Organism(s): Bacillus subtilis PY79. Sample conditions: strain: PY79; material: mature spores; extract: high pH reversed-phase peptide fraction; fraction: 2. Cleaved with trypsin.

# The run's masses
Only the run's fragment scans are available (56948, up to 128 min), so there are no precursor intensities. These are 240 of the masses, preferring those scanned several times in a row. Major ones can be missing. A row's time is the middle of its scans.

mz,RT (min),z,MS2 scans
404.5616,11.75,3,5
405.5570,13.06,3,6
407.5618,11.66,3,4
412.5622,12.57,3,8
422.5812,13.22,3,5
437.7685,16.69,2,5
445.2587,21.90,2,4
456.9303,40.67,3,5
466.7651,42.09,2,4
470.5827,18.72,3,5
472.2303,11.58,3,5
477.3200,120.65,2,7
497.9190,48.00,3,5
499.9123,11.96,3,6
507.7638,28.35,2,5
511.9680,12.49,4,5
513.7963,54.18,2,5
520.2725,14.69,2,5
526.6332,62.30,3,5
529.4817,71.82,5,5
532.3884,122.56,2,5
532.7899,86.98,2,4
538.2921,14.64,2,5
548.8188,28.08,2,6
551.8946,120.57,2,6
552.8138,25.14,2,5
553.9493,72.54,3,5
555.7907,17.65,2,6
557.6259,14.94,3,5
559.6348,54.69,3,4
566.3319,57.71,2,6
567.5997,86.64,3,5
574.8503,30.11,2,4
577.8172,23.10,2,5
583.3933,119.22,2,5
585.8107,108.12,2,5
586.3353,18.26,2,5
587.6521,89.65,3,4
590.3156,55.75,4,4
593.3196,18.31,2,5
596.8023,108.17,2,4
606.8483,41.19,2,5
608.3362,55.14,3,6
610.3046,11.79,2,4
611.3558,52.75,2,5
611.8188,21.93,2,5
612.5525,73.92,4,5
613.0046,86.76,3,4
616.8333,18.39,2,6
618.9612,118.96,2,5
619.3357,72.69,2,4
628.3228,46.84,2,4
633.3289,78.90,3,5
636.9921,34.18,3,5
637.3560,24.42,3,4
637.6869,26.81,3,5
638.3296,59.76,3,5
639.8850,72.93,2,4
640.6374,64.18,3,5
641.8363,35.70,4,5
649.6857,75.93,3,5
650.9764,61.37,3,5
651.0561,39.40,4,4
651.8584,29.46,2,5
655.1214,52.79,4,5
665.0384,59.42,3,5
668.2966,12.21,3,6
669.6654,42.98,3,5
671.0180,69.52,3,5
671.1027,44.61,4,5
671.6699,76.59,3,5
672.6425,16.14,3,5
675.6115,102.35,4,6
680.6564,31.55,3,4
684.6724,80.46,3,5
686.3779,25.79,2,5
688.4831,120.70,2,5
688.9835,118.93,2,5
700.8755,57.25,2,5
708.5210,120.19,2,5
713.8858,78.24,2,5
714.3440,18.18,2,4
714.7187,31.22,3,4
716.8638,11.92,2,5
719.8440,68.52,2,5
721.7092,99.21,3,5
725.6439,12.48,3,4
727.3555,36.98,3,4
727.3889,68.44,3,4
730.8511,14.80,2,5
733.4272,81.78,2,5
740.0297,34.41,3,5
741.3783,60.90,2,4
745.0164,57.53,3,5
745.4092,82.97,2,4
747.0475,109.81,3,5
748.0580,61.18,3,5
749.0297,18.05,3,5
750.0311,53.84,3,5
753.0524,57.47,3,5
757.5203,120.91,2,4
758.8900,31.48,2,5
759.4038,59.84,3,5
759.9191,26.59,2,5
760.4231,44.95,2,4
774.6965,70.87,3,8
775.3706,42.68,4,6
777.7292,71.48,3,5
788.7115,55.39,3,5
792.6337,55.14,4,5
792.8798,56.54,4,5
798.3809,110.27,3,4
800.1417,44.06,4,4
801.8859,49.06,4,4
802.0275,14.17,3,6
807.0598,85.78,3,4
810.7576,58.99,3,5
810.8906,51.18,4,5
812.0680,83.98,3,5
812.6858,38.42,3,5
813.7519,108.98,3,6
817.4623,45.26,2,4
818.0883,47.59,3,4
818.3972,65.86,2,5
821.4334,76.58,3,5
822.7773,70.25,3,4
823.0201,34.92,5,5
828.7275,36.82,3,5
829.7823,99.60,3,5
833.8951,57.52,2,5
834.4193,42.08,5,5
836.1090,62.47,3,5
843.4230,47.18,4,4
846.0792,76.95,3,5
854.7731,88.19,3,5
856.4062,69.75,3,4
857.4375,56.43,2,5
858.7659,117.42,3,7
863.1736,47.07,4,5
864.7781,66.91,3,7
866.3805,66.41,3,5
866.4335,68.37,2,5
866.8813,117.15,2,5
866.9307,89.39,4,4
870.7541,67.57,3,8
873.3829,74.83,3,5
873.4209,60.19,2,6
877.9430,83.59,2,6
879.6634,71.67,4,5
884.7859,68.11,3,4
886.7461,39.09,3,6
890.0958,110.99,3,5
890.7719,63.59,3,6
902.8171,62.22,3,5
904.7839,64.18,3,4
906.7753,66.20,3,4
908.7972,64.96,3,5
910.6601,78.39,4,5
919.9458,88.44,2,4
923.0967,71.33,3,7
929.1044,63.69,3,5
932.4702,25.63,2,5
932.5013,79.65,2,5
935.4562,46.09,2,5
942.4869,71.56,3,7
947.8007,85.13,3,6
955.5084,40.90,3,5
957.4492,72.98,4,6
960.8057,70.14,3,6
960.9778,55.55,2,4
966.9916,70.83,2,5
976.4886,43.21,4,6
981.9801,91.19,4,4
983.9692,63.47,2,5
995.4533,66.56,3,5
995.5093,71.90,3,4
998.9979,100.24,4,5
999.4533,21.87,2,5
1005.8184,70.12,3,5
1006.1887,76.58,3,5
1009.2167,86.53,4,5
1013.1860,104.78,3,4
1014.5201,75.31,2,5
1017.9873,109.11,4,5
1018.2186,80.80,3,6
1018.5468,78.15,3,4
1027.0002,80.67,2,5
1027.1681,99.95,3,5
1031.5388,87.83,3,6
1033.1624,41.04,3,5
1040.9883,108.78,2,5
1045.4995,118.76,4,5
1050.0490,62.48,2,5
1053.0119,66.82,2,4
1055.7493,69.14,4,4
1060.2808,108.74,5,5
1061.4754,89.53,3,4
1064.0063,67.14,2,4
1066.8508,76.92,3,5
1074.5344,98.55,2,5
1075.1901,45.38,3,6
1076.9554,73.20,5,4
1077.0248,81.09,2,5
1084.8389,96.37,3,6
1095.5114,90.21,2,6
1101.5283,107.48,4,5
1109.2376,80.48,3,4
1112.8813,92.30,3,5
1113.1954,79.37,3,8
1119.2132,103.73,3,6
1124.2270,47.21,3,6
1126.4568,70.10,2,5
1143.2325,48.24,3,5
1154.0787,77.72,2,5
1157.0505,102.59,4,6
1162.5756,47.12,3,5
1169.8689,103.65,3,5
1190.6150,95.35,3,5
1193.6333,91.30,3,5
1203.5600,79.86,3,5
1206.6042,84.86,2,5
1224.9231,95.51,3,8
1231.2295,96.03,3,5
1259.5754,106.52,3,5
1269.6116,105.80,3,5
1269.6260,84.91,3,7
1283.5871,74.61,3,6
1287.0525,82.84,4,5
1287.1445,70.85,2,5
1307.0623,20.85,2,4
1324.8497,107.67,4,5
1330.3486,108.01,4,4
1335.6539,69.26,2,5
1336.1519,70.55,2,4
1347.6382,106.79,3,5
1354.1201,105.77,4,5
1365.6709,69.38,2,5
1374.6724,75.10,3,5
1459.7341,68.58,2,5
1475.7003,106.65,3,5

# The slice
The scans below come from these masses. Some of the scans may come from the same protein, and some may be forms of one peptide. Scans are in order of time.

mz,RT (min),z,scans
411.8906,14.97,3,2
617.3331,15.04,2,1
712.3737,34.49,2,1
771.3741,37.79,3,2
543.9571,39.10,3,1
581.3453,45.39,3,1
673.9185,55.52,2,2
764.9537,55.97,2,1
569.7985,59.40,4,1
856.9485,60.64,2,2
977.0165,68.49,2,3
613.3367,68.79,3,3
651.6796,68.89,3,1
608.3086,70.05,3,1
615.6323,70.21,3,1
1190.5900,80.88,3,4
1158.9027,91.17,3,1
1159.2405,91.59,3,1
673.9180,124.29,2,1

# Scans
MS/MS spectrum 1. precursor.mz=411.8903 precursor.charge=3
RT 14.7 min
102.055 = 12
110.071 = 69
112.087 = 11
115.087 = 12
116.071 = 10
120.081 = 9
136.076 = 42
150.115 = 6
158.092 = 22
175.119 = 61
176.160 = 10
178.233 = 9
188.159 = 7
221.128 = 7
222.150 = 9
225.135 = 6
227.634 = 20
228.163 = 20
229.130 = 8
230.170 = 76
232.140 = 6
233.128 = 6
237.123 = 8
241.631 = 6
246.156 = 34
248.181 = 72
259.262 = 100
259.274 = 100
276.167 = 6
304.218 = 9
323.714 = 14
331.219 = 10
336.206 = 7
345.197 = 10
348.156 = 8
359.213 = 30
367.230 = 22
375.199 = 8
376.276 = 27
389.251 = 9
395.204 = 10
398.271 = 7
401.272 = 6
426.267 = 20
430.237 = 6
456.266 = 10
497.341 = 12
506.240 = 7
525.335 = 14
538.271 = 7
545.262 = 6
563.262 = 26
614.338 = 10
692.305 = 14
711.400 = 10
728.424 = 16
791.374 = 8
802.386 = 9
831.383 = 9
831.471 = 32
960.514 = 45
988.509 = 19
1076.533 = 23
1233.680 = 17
Call: [TMT6plex]-GRVEGMEAR
Posterior probability: 0.99
Source protein: Elongation factor G (fusA, P80868)
Fragment ions:
175.119 y(1)
246.156 y(2)
375.199 y(3)
506.240 y(4)
563.262 y(5)
692.305 y(6)
791.374 y(7)
222.150 b(2) 2+
336.206 b(4) 2+
728.424 b(5)
430.237 b(6) 2+
988.509 b(7)
158.092 y(1)-NH3
229.130 y(2)-NH3
426.267 b(2)-NH3
525.335 b(3)-NH3
711.400 b(5)-NH3
960.514 a(7)
102.055 imm(E)
112.087 imm(R-NH3)
230.170 intact tag

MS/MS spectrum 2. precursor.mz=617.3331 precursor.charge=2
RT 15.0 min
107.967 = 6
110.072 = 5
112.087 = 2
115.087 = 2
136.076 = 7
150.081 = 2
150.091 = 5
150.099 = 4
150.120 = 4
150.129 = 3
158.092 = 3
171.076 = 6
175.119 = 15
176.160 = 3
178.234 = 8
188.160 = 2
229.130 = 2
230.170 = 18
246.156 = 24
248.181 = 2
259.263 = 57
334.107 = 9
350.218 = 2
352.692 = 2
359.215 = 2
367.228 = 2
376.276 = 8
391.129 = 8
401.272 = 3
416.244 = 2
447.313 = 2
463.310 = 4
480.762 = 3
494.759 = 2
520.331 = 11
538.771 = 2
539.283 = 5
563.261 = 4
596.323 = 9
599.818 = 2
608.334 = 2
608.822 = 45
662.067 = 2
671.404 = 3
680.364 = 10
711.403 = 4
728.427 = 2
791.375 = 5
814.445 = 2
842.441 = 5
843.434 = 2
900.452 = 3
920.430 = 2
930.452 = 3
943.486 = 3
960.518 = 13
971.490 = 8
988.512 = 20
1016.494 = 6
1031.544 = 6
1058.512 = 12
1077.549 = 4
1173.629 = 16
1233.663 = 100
Same neutral mass as scan 1, in a different charge state and at about the same time. Recurring here: scan 1's b(5), b(7), y(1), y(2), y(5) and y(7).
Call: [TMT6plex]-GRVEGMEAR
Posterior probability: 0.98
Source protein: Elongation factor G (fusA, P80868)
Fragment ions:
175.119 y(1)
246.156 y(2)
563.261 y(5)
791.375 y(7)
671.404 b(4)
728.427 b(5)
988.512 b(7)
494.759 b(7) 2+
158.092 y(1)-NH3
229.130 y(2)-NH3
930.452 y(8)-NH3
711.403 b(5)-NH3
842.441 b(6)-NH3
971.490 b(7)-NH3
960.518 a(7)
608.822 parent-NH3 2+
1233.663 parent
112.087 imm(R-NH3)
230.170 intact tag

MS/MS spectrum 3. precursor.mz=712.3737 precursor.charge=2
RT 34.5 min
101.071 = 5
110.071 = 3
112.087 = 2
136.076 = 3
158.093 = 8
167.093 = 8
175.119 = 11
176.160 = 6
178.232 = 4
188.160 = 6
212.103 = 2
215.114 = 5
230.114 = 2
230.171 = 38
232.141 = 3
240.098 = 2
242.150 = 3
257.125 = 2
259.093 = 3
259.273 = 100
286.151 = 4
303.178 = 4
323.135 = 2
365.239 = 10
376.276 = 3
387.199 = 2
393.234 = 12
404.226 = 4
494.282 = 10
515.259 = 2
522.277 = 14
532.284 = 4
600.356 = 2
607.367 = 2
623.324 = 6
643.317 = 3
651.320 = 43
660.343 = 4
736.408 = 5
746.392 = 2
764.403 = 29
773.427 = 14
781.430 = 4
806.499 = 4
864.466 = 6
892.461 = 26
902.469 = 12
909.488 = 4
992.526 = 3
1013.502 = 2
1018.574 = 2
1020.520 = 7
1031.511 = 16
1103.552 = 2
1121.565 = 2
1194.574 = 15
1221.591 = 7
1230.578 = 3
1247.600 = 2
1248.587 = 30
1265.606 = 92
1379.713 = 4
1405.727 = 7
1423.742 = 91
Call: [TMT6plex]-YEELQQTAGR
Posterior probability: 0.99
Source protein: Keratin, type II cytoskeletal 5 (KRT5, P13647, Homo sapiens) (or a close relative), a common contaminant
Fragment ions:
175.119 y(1)
232.141 y(2)
303.178 y(3)
404.226 y(4)
532.284 y(5)
660.343 y(6)
773.427 y(7)
902.469 y(8)
1031.511 y(9)
393.234 b(1)
522.277 b(2)
651.320 b(3)
764.403 b(4)
892.461 b(5)
1020.520 b(6)
1121.565 b(7)
158.093 y(1)-NH3
215.114 y(2)-NH3
286.151 y(3)-NH3
387.199 y(4)-NH3
515.259 y(5)-NH3
643.317 y(6)-NH3
1013.502 y(9)-H2O
746.392 b(4)-H2O
1103.552 b(7)-H2O
365.239 a(1)
494.282 a(2)
623.324 a(3)
736.408 a(4)
864.466 a(5)
992.526 a(6)
1423.742 parent
212.103 internal TAG-H2O
230.114 internal TAG
101.071 imm(Q)
112.087 imm(R-NH3)
136.076 imm(Y)
230.171 intact tag

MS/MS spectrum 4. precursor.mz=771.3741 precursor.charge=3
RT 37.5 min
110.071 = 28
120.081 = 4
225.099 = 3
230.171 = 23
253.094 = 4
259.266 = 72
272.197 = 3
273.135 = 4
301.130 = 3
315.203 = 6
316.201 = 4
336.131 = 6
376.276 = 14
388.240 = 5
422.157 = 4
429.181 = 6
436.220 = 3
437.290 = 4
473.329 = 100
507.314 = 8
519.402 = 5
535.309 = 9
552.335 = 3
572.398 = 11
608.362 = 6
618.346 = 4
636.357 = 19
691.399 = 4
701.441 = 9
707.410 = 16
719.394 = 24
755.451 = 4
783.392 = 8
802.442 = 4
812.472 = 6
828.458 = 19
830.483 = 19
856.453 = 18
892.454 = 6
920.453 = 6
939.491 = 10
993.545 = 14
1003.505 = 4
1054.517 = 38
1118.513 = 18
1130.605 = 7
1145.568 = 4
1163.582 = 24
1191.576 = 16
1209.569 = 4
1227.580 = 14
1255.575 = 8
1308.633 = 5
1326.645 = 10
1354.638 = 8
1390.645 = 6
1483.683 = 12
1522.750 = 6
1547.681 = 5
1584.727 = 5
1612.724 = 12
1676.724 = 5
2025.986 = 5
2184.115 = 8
Call: [TMT6plex]-GTFTM[Oxidation]HM[Oxidation]DHYEEVPK[TMT6plex]
Posterior probability: 0.99
Source protein: Elongation factor G (fusA, P80868)
Fragment ions:
376.276 y(1)
473.329 y(2)
572.398 y(3)
701.441 y(4)
830.483 y(5)
993.545 y(6)
1130.605 y(7)
388.240 b(2)
535.309 b(3)
636.357 b(4)
783.392 b(5)
920.453 b(6)
812.472 y(5)-H2O
618.346 b(4)-H2O
719.394 b(5)-CH4SO
856.453 b(6)-CH4SO
1118.513 b(8)-CH4SO
1255.575 b(9)-CH4SO
1547.681 b(11)-CH4SO
1676.724 b(12)-CH4SO
507.314 a(3)
608.362 a(4)
892.454 a(6)
422.157 internal YEE
110.071 imm(H)
120.081 imm(F)
230.171 intact tag

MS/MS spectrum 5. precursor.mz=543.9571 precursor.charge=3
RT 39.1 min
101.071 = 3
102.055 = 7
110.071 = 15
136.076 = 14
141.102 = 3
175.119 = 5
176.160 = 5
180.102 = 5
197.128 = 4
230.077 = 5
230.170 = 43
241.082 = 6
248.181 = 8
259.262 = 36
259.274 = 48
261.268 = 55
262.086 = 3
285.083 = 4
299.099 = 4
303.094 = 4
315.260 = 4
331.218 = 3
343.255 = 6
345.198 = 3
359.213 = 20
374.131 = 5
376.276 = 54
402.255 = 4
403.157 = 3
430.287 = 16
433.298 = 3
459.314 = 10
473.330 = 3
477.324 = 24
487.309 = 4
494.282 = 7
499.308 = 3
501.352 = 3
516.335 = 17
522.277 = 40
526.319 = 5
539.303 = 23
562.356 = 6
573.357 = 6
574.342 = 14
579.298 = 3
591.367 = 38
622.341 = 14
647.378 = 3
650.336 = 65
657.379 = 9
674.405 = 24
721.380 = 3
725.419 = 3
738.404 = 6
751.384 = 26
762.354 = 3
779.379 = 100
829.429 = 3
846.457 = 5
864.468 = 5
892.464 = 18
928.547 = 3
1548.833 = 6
Call: [TMT6plex]-EYQELM[Oxidation]NTK[TMT6plex]
Posterior probability: 0.99
Source protein: Keratin, type II cytoskeletal 5 (KRT5, P13647, Homo sapiens) (or a close relative), a common contaminant
Fragment ions:
376.276 y(1)
477.324 y(2)
591.367 y(3)
738.404 y(4)
359.213 b(1)
522.277 b(2)
650.336 b(3)
779.379 b(4)
892.464 b(5)
459.314 y(2)-H2O
573.357 y(3)-H2O
574.342 y(3)-NH3
674.405 y(4)-CH4SO
721.380 y(4)-NH3
762.354 b(4)-NH3
331.218 a(1)
494.282 a(2)
622.341 a(3)
751.384 a(4)
864.468 a(5)
262.086 internal M[Oxidation]N
101.071 imm(Q)
102.055 imm(E)
136.076 imm(Y)
230.170 intact tag

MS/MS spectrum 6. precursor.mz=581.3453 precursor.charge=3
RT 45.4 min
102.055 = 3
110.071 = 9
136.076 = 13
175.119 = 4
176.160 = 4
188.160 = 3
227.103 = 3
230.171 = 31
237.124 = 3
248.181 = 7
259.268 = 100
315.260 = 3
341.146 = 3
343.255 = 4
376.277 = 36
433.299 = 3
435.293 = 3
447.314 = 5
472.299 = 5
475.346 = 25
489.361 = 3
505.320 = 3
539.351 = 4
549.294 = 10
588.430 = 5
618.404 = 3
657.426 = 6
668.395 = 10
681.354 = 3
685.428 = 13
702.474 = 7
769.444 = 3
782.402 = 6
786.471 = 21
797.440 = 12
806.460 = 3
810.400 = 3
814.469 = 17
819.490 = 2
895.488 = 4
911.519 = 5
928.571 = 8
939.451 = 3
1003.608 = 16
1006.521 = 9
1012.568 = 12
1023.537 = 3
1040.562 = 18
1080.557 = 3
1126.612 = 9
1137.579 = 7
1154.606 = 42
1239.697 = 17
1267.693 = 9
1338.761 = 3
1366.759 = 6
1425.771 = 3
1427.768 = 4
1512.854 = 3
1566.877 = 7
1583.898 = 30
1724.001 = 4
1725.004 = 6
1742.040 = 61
Call: [TMT6plex]-GRLEEPENIVK[TMT6plex]
Posterior probability: 0.99
Source protein: Coenzyme A biosynthesis bifunctional protein CoaBC (coaBC, O35033)
Fragment ions:
376.277 y(1)
475.346 y(2)
588.430 y(3)
702.474 y(4)
928.571 y(6)
685.428 b(4)
814.469 b(5)
911.519 b(6)
1040.562 b(7)
1154.606 b(8)
1267.693 b(9)
1366.759 b(10)
539.351 b(3)-NH3
668.395 b(4)-NH3
797.440 b(5)-NH3
1023.537 b(7)-NH3
1137.579 b(8)-NH3
657.426 a(4)
786.471 a(5)
1012.568 a(7)
1126.612 a(8)
1239.697 a(9)
1338.761 a(10)
1742.040 parent
341.146 internal PEN
102.055 imm(E)
230.171 intact tag

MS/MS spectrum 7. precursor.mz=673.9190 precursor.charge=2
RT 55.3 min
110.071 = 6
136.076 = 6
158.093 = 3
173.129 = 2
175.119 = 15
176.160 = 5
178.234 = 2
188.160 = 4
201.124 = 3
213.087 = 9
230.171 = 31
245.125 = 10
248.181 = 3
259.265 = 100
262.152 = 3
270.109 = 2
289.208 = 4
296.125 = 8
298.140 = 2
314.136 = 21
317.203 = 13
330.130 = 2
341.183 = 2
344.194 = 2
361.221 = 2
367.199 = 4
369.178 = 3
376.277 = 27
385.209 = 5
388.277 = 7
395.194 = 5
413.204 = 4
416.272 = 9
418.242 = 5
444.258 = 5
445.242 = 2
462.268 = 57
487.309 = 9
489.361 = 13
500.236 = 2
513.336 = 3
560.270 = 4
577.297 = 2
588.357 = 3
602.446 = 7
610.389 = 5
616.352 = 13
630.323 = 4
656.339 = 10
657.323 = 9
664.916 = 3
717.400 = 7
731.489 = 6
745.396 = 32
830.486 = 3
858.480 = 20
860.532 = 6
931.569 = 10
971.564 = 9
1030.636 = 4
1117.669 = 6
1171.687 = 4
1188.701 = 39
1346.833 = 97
Call: [TMT6plex]-SVAEEIIK[TMT6plex]
Posterior probability: 0.99
Source protein: Elongation factor G (fusA, P80868)
Fragment ions:
376.277 y(1)
489.361 y(2)
602.446 y(3)
731.489 y(4)
860.532 y(5)
931.569 y(6)
1030.636 y(7)
317.203 b(1)
416.272 b(2)
487.309 b(3)
616.352 b(4)
745.396 b(5)
858.480 b(6)
971.564 b(7)
289.208 a(1)
388.277 a(2)
588.357 a(4)
717.400 a(5)
830.486 a(6)
664.916 parent-H2O 2+
1346.833 parent
330.130 internal AEE
230.171 intact tag

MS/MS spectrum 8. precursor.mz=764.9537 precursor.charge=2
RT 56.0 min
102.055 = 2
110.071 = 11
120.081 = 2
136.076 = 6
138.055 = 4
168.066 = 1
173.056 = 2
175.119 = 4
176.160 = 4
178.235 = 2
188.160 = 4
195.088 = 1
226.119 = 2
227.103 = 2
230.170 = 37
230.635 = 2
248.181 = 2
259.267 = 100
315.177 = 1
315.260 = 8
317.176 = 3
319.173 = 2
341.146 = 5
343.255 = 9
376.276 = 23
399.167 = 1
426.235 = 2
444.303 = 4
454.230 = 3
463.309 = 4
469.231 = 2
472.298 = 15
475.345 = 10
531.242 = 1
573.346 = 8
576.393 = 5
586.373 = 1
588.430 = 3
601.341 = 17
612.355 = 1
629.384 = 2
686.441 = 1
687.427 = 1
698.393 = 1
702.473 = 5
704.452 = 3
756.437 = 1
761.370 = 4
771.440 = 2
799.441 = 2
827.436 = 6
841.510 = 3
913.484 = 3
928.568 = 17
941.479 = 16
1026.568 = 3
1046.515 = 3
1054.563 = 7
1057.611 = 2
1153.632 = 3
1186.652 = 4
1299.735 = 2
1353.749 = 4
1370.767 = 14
Against scan 6, the neutral mass is about 213.12 Da lighter. Recurring here: that scan's y(1), y(2), y(3), y(4) and y(6). Moved by the same mass: scan 6's b(4) to 472.298 (b(2) here), b(5) to 601.341 (b(3) here), b(6) to 698.393 (b(4) here), b(7) to 827.436 (b(5) here), b(8) to 941.479 (b(6) here).
Call: [TMT6plex]-LEEPENIVK[TMT6plex]
Posterior probability: 0.99
Source protein: Coenzyme A biosynthesis bifunctional protein CoaBC (coaBC, O35033)
Fragment ions:
376.276 y(1)
475.345 y(2)
588.430 y(3)
702.473 y(4)
928.568 y(6)
1057.611 y(7)
1186.652 y(8)
343.255 b(1)
472.298 b(2)
601.341 b(3)
698.393 b(4)
827.436 b(5)
941.479 b(6)
1054.563 b(7)
1153.632 b(8)
315.260 a(1)
444.303 a(2)
573.346 a(3)
799.441 a(5)
913.484 a(6)
1026.568 a(7)
756.437 parent-NH3 2+
341.146 internal PEN
454.230 internal PENI
102.055 imm(E)
230.170 intact tag

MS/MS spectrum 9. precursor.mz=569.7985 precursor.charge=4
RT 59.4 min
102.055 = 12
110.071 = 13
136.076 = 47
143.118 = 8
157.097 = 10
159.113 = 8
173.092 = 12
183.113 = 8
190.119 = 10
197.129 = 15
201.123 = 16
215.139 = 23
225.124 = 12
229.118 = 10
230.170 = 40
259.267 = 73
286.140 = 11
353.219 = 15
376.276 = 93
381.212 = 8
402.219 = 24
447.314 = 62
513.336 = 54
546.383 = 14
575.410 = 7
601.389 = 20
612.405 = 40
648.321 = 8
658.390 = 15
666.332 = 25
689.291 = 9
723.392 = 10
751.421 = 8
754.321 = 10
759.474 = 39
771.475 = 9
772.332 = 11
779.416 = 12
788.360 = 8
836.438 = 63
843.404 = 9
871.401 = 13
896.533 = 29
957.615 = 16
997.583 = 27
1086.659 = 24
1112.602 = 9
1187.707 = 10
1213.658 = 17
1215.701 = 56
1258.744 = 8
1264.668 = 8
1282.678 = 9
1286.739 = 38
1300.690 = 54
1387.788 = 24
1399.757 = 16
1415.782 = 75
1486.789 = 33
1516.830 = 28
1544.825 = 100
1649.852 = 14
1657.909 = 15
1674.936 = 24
Call: ELGVEVYSVSTDTHFVHK[TMT6plex]
Posterior probability: 0.99
Source protein: Alkyl hydroperoxide reductase C (ahpC, P80239)
Fragment ions:
376.276 y(1)
513.336 y(2)
612.405 y(3)
759.474 y(4)
896.533 y(5)
997.583 y(6)
1112.602 y(7)
1213.658 y(8)
1300.690 y(9)
1399.757 y(10)
1486.789 y(11)
1649.852 y(12)
1282.678 y(9)-H2O
225.124 b(2)-H2O
381.212 b(4)-H2O
102.055 a(1)
215.139 a(2)
286.140 internal GVE
110.071 imm(H)
136.076 imm(Y)
230.170 intact tag

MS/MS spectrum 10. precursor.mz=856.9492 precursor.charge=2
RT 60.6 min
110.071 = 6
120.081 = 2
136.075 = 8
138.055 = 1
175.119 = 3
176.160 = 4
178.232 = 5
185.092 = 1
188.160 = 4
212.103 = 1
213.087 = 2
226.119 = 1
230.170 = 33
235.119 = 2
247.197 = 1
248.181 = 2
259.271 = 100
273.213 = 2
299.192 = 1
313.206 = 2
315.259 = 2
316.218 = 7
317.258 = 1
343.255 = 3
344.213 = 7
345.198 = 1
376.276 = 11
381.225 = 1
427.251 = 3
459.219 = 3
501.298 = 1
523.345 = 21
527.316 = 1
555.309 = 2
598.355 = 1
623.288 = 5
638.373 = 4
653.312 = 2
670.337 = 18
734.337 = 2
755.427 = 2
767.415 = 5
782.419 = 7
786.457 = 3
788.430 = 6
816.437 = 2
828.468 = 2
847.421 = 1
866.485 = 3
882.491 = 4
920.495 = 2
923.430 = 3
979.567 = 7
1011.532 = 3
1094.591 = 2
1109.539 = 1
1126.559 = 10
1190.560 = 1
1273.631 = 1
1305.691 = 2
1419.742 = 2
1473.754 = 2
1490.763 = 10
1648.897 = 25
Call: [TMT6plex]-NM[Oxidation]QDLVEDFK[TMT6plex]
Posterior probability: 0.99
Source protein: Keratin, type II cytoskeletal 5 (KRT5, P13647, Homo sapiens) (or a close relative), a common contaminant
Fragment ions:
376.276 y(1)
523.345 y(2)
638.373 y(3)
767.415 y(4)
866.485 y(5)
979.567 y(6)
1094.591 y(7)
344.213 b(1)
734.337 b(4)
847.421 b(5)
1190.560 b(8)
1305.691 y(9)-CH4SO
427.251 b(2)-CH4SO
555.309 b(3)-CH4SO
670.337 b(4)-CH4SO
882.491 b(6)-CH4SO
1011.532 b(7)-CH4SO
1126.559 b(8)-CH4SO
1273.631 b(9)-CH4SO
316.218 a(1)
120.081 imm(F)
230.170 intact tag

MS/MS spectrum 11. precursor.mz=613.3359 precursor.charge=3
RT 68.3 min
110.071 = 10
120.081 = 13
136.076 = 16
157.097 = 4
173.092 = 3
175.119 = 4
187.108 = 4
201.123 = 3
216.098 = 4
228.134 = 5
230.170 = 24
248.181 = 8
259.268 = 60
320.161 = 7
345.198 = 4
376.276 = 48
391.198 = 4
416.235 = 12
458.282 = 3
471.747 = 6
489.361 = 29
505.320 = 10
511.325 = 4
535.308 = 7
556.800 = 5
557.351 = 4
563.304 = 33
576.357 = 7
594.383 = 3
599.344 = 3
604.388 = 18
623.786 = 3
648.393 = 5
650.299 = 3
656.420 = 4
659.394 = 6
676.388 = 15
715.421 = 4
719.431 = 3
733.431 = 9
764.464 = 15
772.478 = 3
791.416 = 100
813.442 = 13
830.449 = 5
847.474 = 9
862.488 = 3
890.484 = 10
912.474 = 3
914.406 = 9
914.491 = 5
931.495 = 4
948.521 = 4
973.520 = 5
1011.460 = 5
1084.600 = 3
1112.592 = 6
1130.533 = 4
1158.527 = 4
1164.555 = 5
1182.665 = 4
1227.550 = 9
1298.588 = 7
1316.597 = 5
Call: [TMT6plex]-GEFIDVTNEDLK[TMT6plex]
Posterior probability: 0.99
Source protein: Alkyl hydroperoxide reductase C (ahpC, P80239)
Fragment ions:
376.276 y(1)
489.361 y(2)
604.388 y(3)
733.431 y(4)
847.474 y(5)
948.521 y(6)
416.235 b(2)
563.304 b(3)
676.388 b(4)
791.416 b(5)
890.484 b(6)
715.421 y(4)-H2O
830.449 y(5)-NH3
931.495 y(6)-NH3
973.520 b(7)-H2O
535.308 a(3)
648.393 a(4)
862.488 a(6)
201.123 internal VT
216.098 internal TN
120.081 imm(F)
230.170 intact tag

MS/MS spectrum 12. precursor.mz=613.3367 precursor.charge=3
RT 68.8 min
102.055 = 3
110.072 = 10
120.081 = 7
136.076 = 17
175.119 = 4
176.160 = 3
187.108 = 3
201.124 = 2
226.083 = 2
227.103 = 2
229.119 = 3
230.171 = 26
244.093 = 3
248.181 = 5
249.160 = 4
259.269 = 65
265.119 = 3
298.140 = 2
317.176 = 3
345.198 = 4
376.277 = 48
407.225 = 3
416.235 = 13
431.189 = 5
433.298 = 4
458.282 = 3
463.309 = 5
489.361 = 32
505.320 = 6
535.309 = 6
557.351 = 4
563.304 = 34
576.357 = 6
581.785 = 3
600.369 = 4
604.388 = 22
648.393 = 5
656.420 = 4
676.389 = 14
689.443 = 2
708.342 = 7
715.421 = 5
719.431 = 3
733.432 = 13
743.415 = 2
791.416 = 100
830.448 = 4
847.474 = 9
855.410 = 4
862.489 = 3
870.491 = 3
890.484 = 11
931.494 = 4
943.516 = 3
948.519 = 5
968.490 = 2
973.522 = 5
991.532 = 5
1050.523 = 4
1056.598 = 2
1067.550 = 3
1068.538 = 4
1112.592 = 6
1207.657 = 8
The same precursor as scan 11. Shared peaks include scan 11's b(5), b(6), y(1), y(2), y(3), y(4), y(5) and y(6).
Call: [TMT6plex]-GEFIDVTNEDLK[TMT6plex]
Posterior probability: 0.99
Source protein: Alkyl hydroperoxide reductase C (ahpC, P80239)
Fragment ions:
376.277 y(1)
489.361 y(2)
604.388 y(3)
733.432 y(4)
847.474 y(5)
948.519 y(6)
416.235 b(2)
563.304 b(3)
676.389 b(4)
791.416 b(5)
890.484 b(6)
991.532 b(7)
715.421 y(4)-H2O
830.448 y(5)-NH3
931.494 y(6)-NH3
973.522 b(7)-H2O
535.309 a(3)
648.393 a(4)
862.489 a(6)
201.124 internal VT
226.083 internal NE-H2O
229.119 internal ID
244.093 internal NE
102.055 imm(E)
120.081 imm(F)
230.171 intact tag

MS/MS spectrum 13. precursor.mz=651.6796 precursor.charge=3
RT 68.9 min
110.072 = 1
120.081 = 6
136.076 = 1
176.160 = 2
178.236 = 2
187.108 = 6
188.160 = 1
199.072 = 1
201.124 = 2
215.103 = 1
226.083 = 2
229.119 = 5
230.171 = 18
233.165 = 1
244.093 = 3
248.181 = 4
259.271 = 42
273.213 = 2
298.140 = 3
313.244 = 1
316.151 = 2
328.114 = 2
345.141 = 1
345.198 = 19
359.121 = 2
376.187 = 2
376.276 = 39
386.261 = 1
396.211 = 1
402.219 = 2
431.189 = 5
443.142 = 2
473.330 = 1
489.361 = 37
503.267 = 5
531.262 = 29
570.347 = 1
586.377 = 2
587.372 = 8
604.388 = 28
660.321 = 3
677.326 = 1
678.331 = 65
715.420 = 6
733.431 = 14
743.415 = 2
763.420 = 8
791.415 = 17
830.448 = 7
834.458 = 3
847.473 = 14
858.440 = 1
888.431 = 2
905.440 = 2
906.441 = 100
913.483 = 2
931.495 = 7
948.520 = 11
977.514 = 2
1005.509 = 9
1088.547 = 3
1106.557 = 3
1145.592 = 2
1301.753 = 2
Relative to scan 12, this peptide measures about 115.03 Da heavier. The peaks in common include that scan's y(1), y(2), y(3), y(4), y(5) and y(6). Moved by the same mass: that scan's b(2) to 531.262 (b(3) here), b(3) to 678.331 (b(4) here), b(4) to 791.415 (b(5) here), b(5) to 906.441 (b(6) here), b(6) to 1005.509 (b(7) here).
Call: [TMT6plex]-N[Deamidated]GEFIDVTNEDLK[TMT6plex]
Posterior probability: 0.99
Source protein: Alkyl hydroperoxide reductase C (ahpC, P80239)
Fragment ions:
376.276 y(1)
489.361 y(2)
604.388 y(3)
733.431 y(4)
847.473 y(5)
948.520 y(6)
345.198 b(1)
402.219 b(2)
531.262 b(3)
678.331 b(4)
791.415 b(5)
906.441 b(6)
1005.509 b(7)
1106.557 b(8)
586.377 y(3)-H2O
715.420 y(4)-H2O
830.448 y(5)-NH3
931.495 y(6)-NH3
1145.592 y(8)-NH3
660.321 b(4)-H2O
888.431 b(6)-H2O
1088.547 b(8)-H2O
503.267 a(3)
763.420 a(5)
977.514 a(7)
187.108 internal DV-CO
201.124 internal VT
215.103 internal DV
226.083 internal NE-H2O
229.119 internal ID
244.093 internal NE
298.140 internal DVT-H2O
316.151 internal DVT
345.141 internal TNE
359.121 internal NED
376.187 internal FID
120.081 imm(F)
230.171 intact tag

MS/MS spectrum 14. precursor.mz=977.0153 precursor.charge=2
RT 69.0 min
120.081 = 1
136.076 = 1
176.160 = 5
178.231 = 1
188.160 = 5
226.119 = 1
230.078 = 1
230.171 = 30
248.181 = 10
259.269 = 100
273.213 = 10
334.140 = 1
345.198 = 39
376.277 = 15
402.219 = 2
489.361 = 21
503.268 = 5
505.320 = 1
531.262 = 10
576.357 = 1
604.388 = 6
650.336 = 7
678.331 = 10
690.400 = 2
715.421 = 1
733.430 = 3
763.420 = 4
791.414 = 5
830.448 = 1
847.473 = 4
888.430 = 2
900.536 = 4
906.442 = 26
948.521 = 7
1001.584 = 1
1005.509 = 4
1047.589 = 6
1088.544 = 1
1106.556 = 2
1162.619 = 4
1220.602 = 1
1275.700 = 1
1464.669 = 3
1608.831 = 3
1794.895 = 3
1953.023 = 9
The same neutral mass as scan 13, at another charge and at about the same time. Shared peaks include scan 13's b(7), b(8), y(1), y(2), y(3), y(4), y(5) and y(6).
Call: [TMT6plex]-N[Deamidated]GEFIDVTNEDLK[TMT6plex]
Posterior probability: 0.99
Source protein: Alkyl hydroperoxide reductase C (ahpC, P80239)
Fragment ions:
376.277 y(1)
489.361 y(2)
604.388 y(3)
733.430 y(4)
847.473 y(5)
948.521 y(6)
1047.589 y(7)
1162.619 y(8)
1275.700 y(9)
1608.831 y(12)
345.198 b(1)
402.219 b(2)
531.262 b(3)
678.331 b(4)
791.414 b(5)
906.442 b(6)
1005.509 b(7)
1106.556 b(8)
1220.602 b(9)
1464.669 b(11)
715.421 y(4)-H2O
830.448 y(5)-NH3
888.430 b(6)-H2O
1088.544 b(8)-H2O
503.268 a(3)
650.336 a(4)
763.420 a(5)
1953.023 parent
334.140 internal GEF
120.081 imm(F)
230.171 intact tag

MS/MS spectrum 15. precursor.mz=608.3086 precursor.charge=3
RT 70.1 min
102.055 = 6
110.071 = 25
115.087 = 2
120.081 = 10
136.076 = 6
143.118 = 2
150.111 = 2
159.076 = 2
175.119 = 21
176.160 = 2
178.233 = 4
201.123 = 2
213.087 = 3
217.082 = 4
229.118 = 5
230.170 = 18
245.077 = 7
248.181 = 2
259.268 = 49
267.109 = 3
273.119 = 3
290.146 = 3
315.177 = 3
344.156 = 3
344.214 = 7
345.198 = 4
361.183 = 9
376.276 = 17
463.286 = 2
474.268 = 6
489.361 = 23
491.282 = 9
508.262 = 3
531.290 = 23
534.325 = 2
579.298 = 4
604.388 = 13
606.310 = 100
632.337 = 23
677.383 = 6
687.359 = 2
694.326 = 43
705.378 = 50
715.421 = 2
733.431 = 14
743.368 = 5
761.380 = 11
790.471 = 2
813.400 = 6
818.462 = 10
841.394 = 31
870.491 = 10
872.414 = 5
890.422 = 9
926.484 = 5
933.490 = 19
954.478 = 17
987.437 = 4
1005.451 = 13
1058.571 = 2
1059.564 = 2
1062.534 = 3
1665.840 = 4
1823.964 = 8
Call: [TMT6plex]-NFDVLDEETGLADR
Posterior probability: 0.99
Source protein: Alkyl hydroperoxide reductase C (ahpC, P80239)
Fragment ions:
175.119 y(1)
290.146 y(2)
361.183 y(3)
474.268 y(4)
531.290 y(5)
632.337 y(6)
761.380 y(7)
890.422 y(8)
1005.451 y(9)
344.214 b(1)
491.282 b(2)
606.310 b(3)
705.378 b(4)
818.462 b(5)
933.490 b(6)
1062.534 b(7)
273.119 y(2)-NH3
344.156 y(3)-NH3
743.368 y(7)-H2O
872.414 y(8)-H2O
987.437 y(9)-H2O
463.286 a(2)
677.383 a(4)
790.471 a(5)
159.076 internal TG
201.123 internal LD-CO
217.082 internal DE-CO
229.118 internal LD
245.077 internal DE
102.055 imm(E)
120.081 imm(F)
230.170 intact tag
Probably mixed in: [TMT6plex]-DYADFLHEDLK[TMT6plex], 3+, precursor 608.66. Ions: y(1) 376.276, y(2) 489.361, b(2) 508.262, b(3) 579.298, y(3) 604.388, b(4) 694.326, y(4) 733.431, b(5) 841.394, y(5) 870.491, b(6) 954.478

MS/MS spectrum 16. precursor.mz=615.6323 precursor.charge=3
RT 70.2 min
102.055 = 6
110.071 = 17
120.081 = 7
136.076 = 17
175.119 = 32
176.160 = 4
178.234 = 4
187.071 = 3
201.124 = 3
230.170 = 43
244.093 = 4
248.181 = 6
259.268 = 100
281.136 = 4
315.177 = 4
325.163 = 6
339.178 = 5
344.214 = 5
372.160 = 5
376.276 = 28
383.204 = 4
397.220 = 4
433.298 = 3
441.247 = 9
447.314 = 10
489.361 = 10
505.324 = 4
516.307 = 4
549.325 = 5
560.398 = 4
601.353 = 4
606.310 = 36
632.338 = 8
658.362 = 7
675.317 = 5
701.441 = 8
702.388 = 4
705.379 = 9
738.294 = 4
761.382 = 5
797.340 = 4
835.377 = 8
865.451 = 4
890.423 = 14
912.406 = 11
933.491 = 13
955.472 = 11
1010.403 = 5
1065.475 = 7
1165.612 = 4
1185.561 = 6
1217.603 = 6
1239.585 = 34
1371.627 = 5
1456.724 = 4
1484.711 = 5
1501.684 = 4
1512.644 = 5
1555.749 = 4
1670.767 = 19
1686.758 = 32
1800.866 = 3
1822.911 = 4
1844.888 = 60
Relative to scan 15, the neutral mass is about 21.97 Da heavier. The peaks in common include scan 15's b(1), b(3), b(4), y(1), y(6), y(7) and y(8). Shifted by that mass: that scan's b(6) to 955.472.
Call: [TMT6plex]-NFDVLDEETGLADR and a sodium ion in place of a proton (+21.982 Da), position not fixed by the fragments
Posterior probability: 0.90
Source protein: Alkyl hydroperoxide reductase C (ahpC, P80239)
Fragment ions:
175.119 y(1)
632.338 y(6)
761.382 y(7)
890.423 y(8)
1239.585 y(11)
1501.684 y(13)
344.214 b(1)
606.310 b(3)
705.379 b(4)
955.472 b(6)
1371.627 b(10)
1484.711 b(11)
1555.749 b(12)
1670.767 b(13)
1010.403 y(9)-NH3
1456.724 a(11)
1844.888 parent
102.055 imm(E)
120.081 imm(F)
230.170 intact tag

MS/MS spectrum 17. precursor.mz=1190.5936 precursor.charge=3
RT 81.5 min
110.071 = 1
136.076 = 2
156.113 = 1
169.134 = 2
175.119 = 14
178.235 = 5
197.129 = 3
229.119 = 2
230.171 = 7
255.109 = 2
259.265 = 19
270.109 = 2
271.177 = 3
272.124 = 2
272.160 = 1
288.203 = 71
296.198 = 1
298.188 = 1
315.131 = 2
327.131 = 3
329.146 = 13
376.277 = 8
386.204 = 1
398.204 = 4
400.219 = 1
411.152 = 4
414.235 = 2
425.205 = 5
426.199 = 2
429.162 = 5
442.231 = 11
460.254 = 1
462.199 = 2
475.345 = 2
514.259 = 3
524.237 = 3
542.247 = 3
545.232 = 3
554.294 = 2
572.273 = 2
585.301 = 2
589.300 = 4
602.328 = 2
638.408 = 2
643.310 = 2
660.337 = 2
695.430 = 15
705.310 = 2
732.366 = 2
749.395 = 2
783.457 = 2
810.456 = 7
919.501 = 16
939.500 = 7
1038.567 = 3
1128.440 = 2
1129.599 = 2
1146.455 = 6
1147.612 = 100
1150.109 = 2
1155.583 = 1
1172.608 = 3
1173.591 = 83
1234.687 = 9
Call: [TMT6plex]-TEAESWYQTK[TMT6plex]YEELQQTAGRHGDDLR
Posterior probability: 0.60
Source protein: Keratin, type II cytoskeletal 5 (KRT5, P13647, Homo sapiens) (or a close relative), a common contaminant, if the peptide is right
Fragment ions:
175.119 y(1)
288.203 y(2)
1173.591 y(18) 2+
460.254 b(2)
660.337 b(4)
271.177 y(2)-NH3
386.204 y(3)-NH3
110.071 imm(H)
136.076 imm(Y)
230.171 intact tag

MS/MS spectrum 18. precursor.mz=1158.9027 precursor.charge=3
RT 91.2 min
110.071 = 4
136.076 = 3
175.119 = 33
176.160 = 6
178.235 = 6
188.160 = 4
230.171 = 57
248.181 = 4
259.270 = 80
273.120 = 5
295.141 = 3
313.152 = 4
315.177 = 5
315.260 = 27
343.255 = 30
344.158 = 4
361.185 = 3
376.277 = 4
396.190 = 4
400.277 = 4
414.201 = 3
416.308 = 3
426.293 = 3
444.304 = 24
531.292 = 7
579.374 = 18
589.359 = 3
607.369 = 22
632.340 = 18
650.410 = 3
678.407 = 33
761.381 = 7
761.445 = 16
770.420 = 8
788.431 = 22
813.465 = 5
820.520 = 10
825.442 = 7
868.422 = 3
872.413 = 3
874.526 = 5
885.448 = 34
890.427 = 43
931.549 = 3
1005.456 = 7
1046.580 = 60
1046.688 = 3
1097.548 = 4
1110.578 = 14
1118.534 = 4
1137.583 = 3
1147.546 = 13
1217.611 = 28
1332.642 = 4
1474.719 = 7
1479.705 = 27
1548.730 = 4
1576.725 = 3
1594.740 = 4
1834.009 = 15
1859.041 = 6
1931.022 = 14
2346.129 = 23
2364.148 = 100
Call: [TMT6plex]-ITYAM[Oxidation]IGDPSQTISRN[Deamidated]FDVLDEETGLADR picked at isotope +1
Posterior probability: 0.90
Source protein: Alkyl hydroperoxide reductase C (ahpC, P80239)
Fragment ions:
175.119 y(1)
361.185 y(3)
531.292 y(5)
632.340 y(6)
761.381 y(7)
890.427 y(8)
1005.456 y(9)
1118.534 y(10)
1217.611 y(11)
1332.642 y(12)
1479.705 y(13)
1594.740 y(14)
2364.148 y(21)
343.255 b(1)
444.304 b(2)
607.369 b(3)
678.407 b(4)
825.442 b(5)
1110.578 b(8)
273.120 y(2)-NH3
344.158 y(3)-NH3
872.413 y(8)-H2O
1576.725 y(14)-H2O
2346.129 y(21)-H2O
426.293 b(2)-H2O
589.359 b(3)-H2O
761.445 b(5)-CH4SO
874.526 b(6)-CH4SO
931.549 b(7)-CH4SO
1046.580 b(8)-CH4SO
1931.022 b(16)-CH4SO
315.260 a(1)
416.308 a(2)
579.374 a(3)
650.410 a(4)
295.141 internal PSQ-H2O
313.152 internal PSQ
414.201 internal PSQT
136.076 imm(Y)
230.171 intact tag

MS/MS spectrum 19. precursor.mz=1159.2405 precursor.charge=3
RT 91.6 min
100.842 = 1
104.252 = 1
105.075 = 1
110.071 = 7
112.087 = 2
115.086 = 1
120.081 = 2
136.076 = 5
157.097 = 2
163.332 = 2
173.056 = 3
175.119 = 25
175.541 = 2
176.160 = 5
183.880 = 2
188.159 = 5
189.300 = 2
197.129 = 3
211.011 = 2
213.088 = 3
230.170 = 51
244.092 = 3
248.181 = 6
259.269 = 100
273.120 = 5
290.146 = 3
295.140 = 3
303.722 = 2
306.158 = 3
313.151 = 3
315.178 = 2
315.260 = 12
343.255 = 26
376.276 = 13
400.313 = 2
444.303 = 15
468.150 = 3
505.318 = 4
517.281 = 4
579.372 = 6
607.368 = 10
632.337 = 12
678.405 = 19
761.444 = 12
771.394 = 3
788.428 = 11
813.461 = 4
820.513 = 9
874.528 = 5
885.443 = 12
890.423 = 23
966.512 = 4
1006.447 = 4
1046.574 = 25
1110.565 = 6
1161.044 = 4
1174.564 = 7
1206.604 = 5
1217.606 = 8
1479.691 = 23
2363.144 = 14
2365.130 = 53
Call: [TMT6plex]-ITYAM[Oxidation]IGDPSQTISRN[Deamidated]FDVLDEETGLADR picked at isotope +2
Posterior probability: 0.45
Other candidates: [TMT6plex]-ITYAM[Oxidation]IGDPSQTISRNFDVLDEETGLADR picked at isotope +3 (0.40)
Deamidation and a 13C precursor both add about 1 Da.
Source protein: Alkyl hydroperoxide reductase C (ahpC, P80239)
Fragment ions for the first candidate:
175.119 y(1)
290.146 y(2)
632.337 y(6)
890.423 y(8)
1217.606 y(11)
1479.691 y(13)
343.255 b(1)
444.303 b(2)
607.368 b(3)
678.405 b(4)
1110.565 b(8)
273.120 y(2)-NH3
761.444 b(5)-CH4SO
874.528 b(6)-CH4SO
1046.574 b(8)-CH4SO
315.260 a(1)
579.372 a(3)
295.140 internal PSQ-H2O
313.151 internal PSQ
112.087 imm(R-NH3)
120.081 imm(F)
136.076 imm(Y)
230.170 intact tag

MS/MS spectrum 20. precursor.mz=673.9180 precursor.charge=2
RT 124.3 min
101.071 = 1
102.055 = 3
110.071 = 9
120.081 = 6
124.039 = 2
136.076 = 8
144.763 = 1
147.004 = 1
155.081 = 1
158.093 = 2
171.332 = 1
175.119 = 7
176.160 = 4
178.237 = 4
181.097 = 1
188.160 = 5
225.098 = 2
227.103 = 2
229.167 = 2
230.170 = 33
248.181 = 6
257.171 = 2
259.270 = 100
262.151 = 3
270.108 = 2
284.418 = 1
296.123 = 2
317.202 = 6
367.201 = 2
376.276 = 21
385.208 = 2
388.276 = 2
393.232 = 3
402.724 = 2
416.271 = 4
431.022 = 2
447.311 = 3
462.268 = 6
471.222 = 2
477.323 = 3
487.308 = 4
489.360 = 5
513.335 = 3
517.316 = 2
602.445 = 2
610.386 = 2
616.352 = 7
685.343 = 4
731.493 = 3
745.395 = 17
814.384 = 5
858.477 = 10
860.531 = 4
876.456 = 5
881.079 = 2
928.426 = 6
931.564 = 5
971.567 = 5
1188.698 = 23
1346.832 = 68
Same precursor as scan 7, but 69 min later. Shared peaks include that scan's b(6), b(7), y(1), y(2), y(3), y(4), y(5) and y(6).
Call: [TMT6plex]-SVAEEIIK[TMT6plex]
Posterior probability: 0.99
Source protein: Elongation factor G (fusA, P80868)
Fragment ions:
376.276 y(1)
489.360 y(2)
602.445 y(3)
731.493 y(4)
860.531 y(5)
931.564 y(6)
317.202 b(1)
416.271 b(2)
487.308 b(3)
616.352 b(4)
745.395 b(5)
858.477 b(6)
971.567 b(7)
388.276 a(2)
1346.832 parent
102.055 imm(E)
230.170 intact tag

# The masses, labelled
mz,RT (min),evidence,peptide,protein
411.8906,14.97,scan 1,[TMT6plex]-GRVEGMEAR,fusA
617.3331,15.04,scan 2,[TMT6plex]-GRVEGMEAR,fusA
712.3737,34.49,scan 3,[TMT6plex]-YEELQQTAGR,"KRT5 of Homo sapiens (or a close relative), a contaminant"
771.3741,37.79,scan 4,[TMT6plex]-GTFTM[Oxidation]HM[Oxidation]DHYEEVPK[TMT6plex],fusA
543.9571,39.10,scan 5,[TMT6plex]-EYQELM[Oxidation]NTK[TMT6plex],"KRT5 of Homo sapiens (or a close relative), a contaminant"
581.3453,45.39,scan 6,[TMT6plex]-GRLEEPENIVK[TMT6plex],coaBC
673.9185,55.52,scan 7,[TMT6plex]-SVAEEIIK[TMT6plex],fusA
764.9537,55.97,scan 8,[TMT6plex]-LEEPENIVK[TMT6plex],coaBC
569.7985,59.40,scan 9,ELGVEVYSVSTDTHFVHK[TMT6plex],ahpC
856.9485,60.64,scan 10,[TMT6plex]-NM[Oxidation]QDLVEDFK[TMT6plex],"KRT5 of Homo sapiens (or a close relative), a contaminant"
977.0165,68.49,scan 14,[TMT6plex]-N[Deamidated]GEFIDVTNEDLK[TMT6plex],ahpC
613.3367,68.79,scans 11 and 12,[TMT6plex]-GEFIDVTNEDLK[TMT6plex],ahpC
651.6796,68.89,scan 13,[TMT6plex]-N[Deamidated]GEFIDVTNEDLK[TMT6plex],ahpC
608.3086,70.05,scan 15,[TMT6plex]-NFDVLDEETGLADR,ahpC
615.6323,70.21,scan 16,"[TMT6plex]-NFDVLDEETGLADR plus a sodium ion in place of a proton (+21.982 Da), site not determined",ahpC
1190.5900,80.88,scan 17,[TMT6plex]-TEAESWYQTK[TMT6plex]YEELQQTAGRHGDDLR (uncertain),"KRT5 of Homo sapiens (or a close relative), a contaminant, if the peptide is right"
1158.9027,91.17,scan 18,[TMT6plex]-ITYAM[Oxidation]IGDPSQTISRN[Deamidated]FDVLDEETGLADR picked at isotope +1,ahpC
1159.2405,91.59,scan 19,[TMT6plex]-ITYAM[Oxidation]IGDPSQTISRN[Deamidated]FDVLDEETGLADR picked at isotope +2 (uncertain),ahpC
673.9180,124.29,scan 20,[TMT6plex]-SVAEEIIK[TMT6plex],fusA

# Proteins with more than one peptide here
- Scans 1, 2, 4, 7 and 20: 3 peptides of Elongation factor G (fusA, P80868). These scans cover residues 627-635 and 665-687 of its 692 residues.
- Scans 3, 5 and 10: 3 peptides of Keratin, type II cytoskeletal 5 (KRT5, P13647, Homo sapiens), a common contaminant. These scans cover residues 246-255, 365-374 and 452-460 of its 590 residues. Scan 17 may belong here too.
- Scans 6 and 8: 2 peptides of Coenzyme A biosynthesis bifunctional protein CoaBC (coaBC, O35033). These scans cover residues 163-173 of its 406 residues.
- Scans 9, 11, 12, 13, 14, 15, 16, 18 and 19: 5 peptides of Alkyl hydroperoxide reductase C (ahpC, P80239). These scans cover residues 18-30, 63-80 and 92-120 of its 187 residues.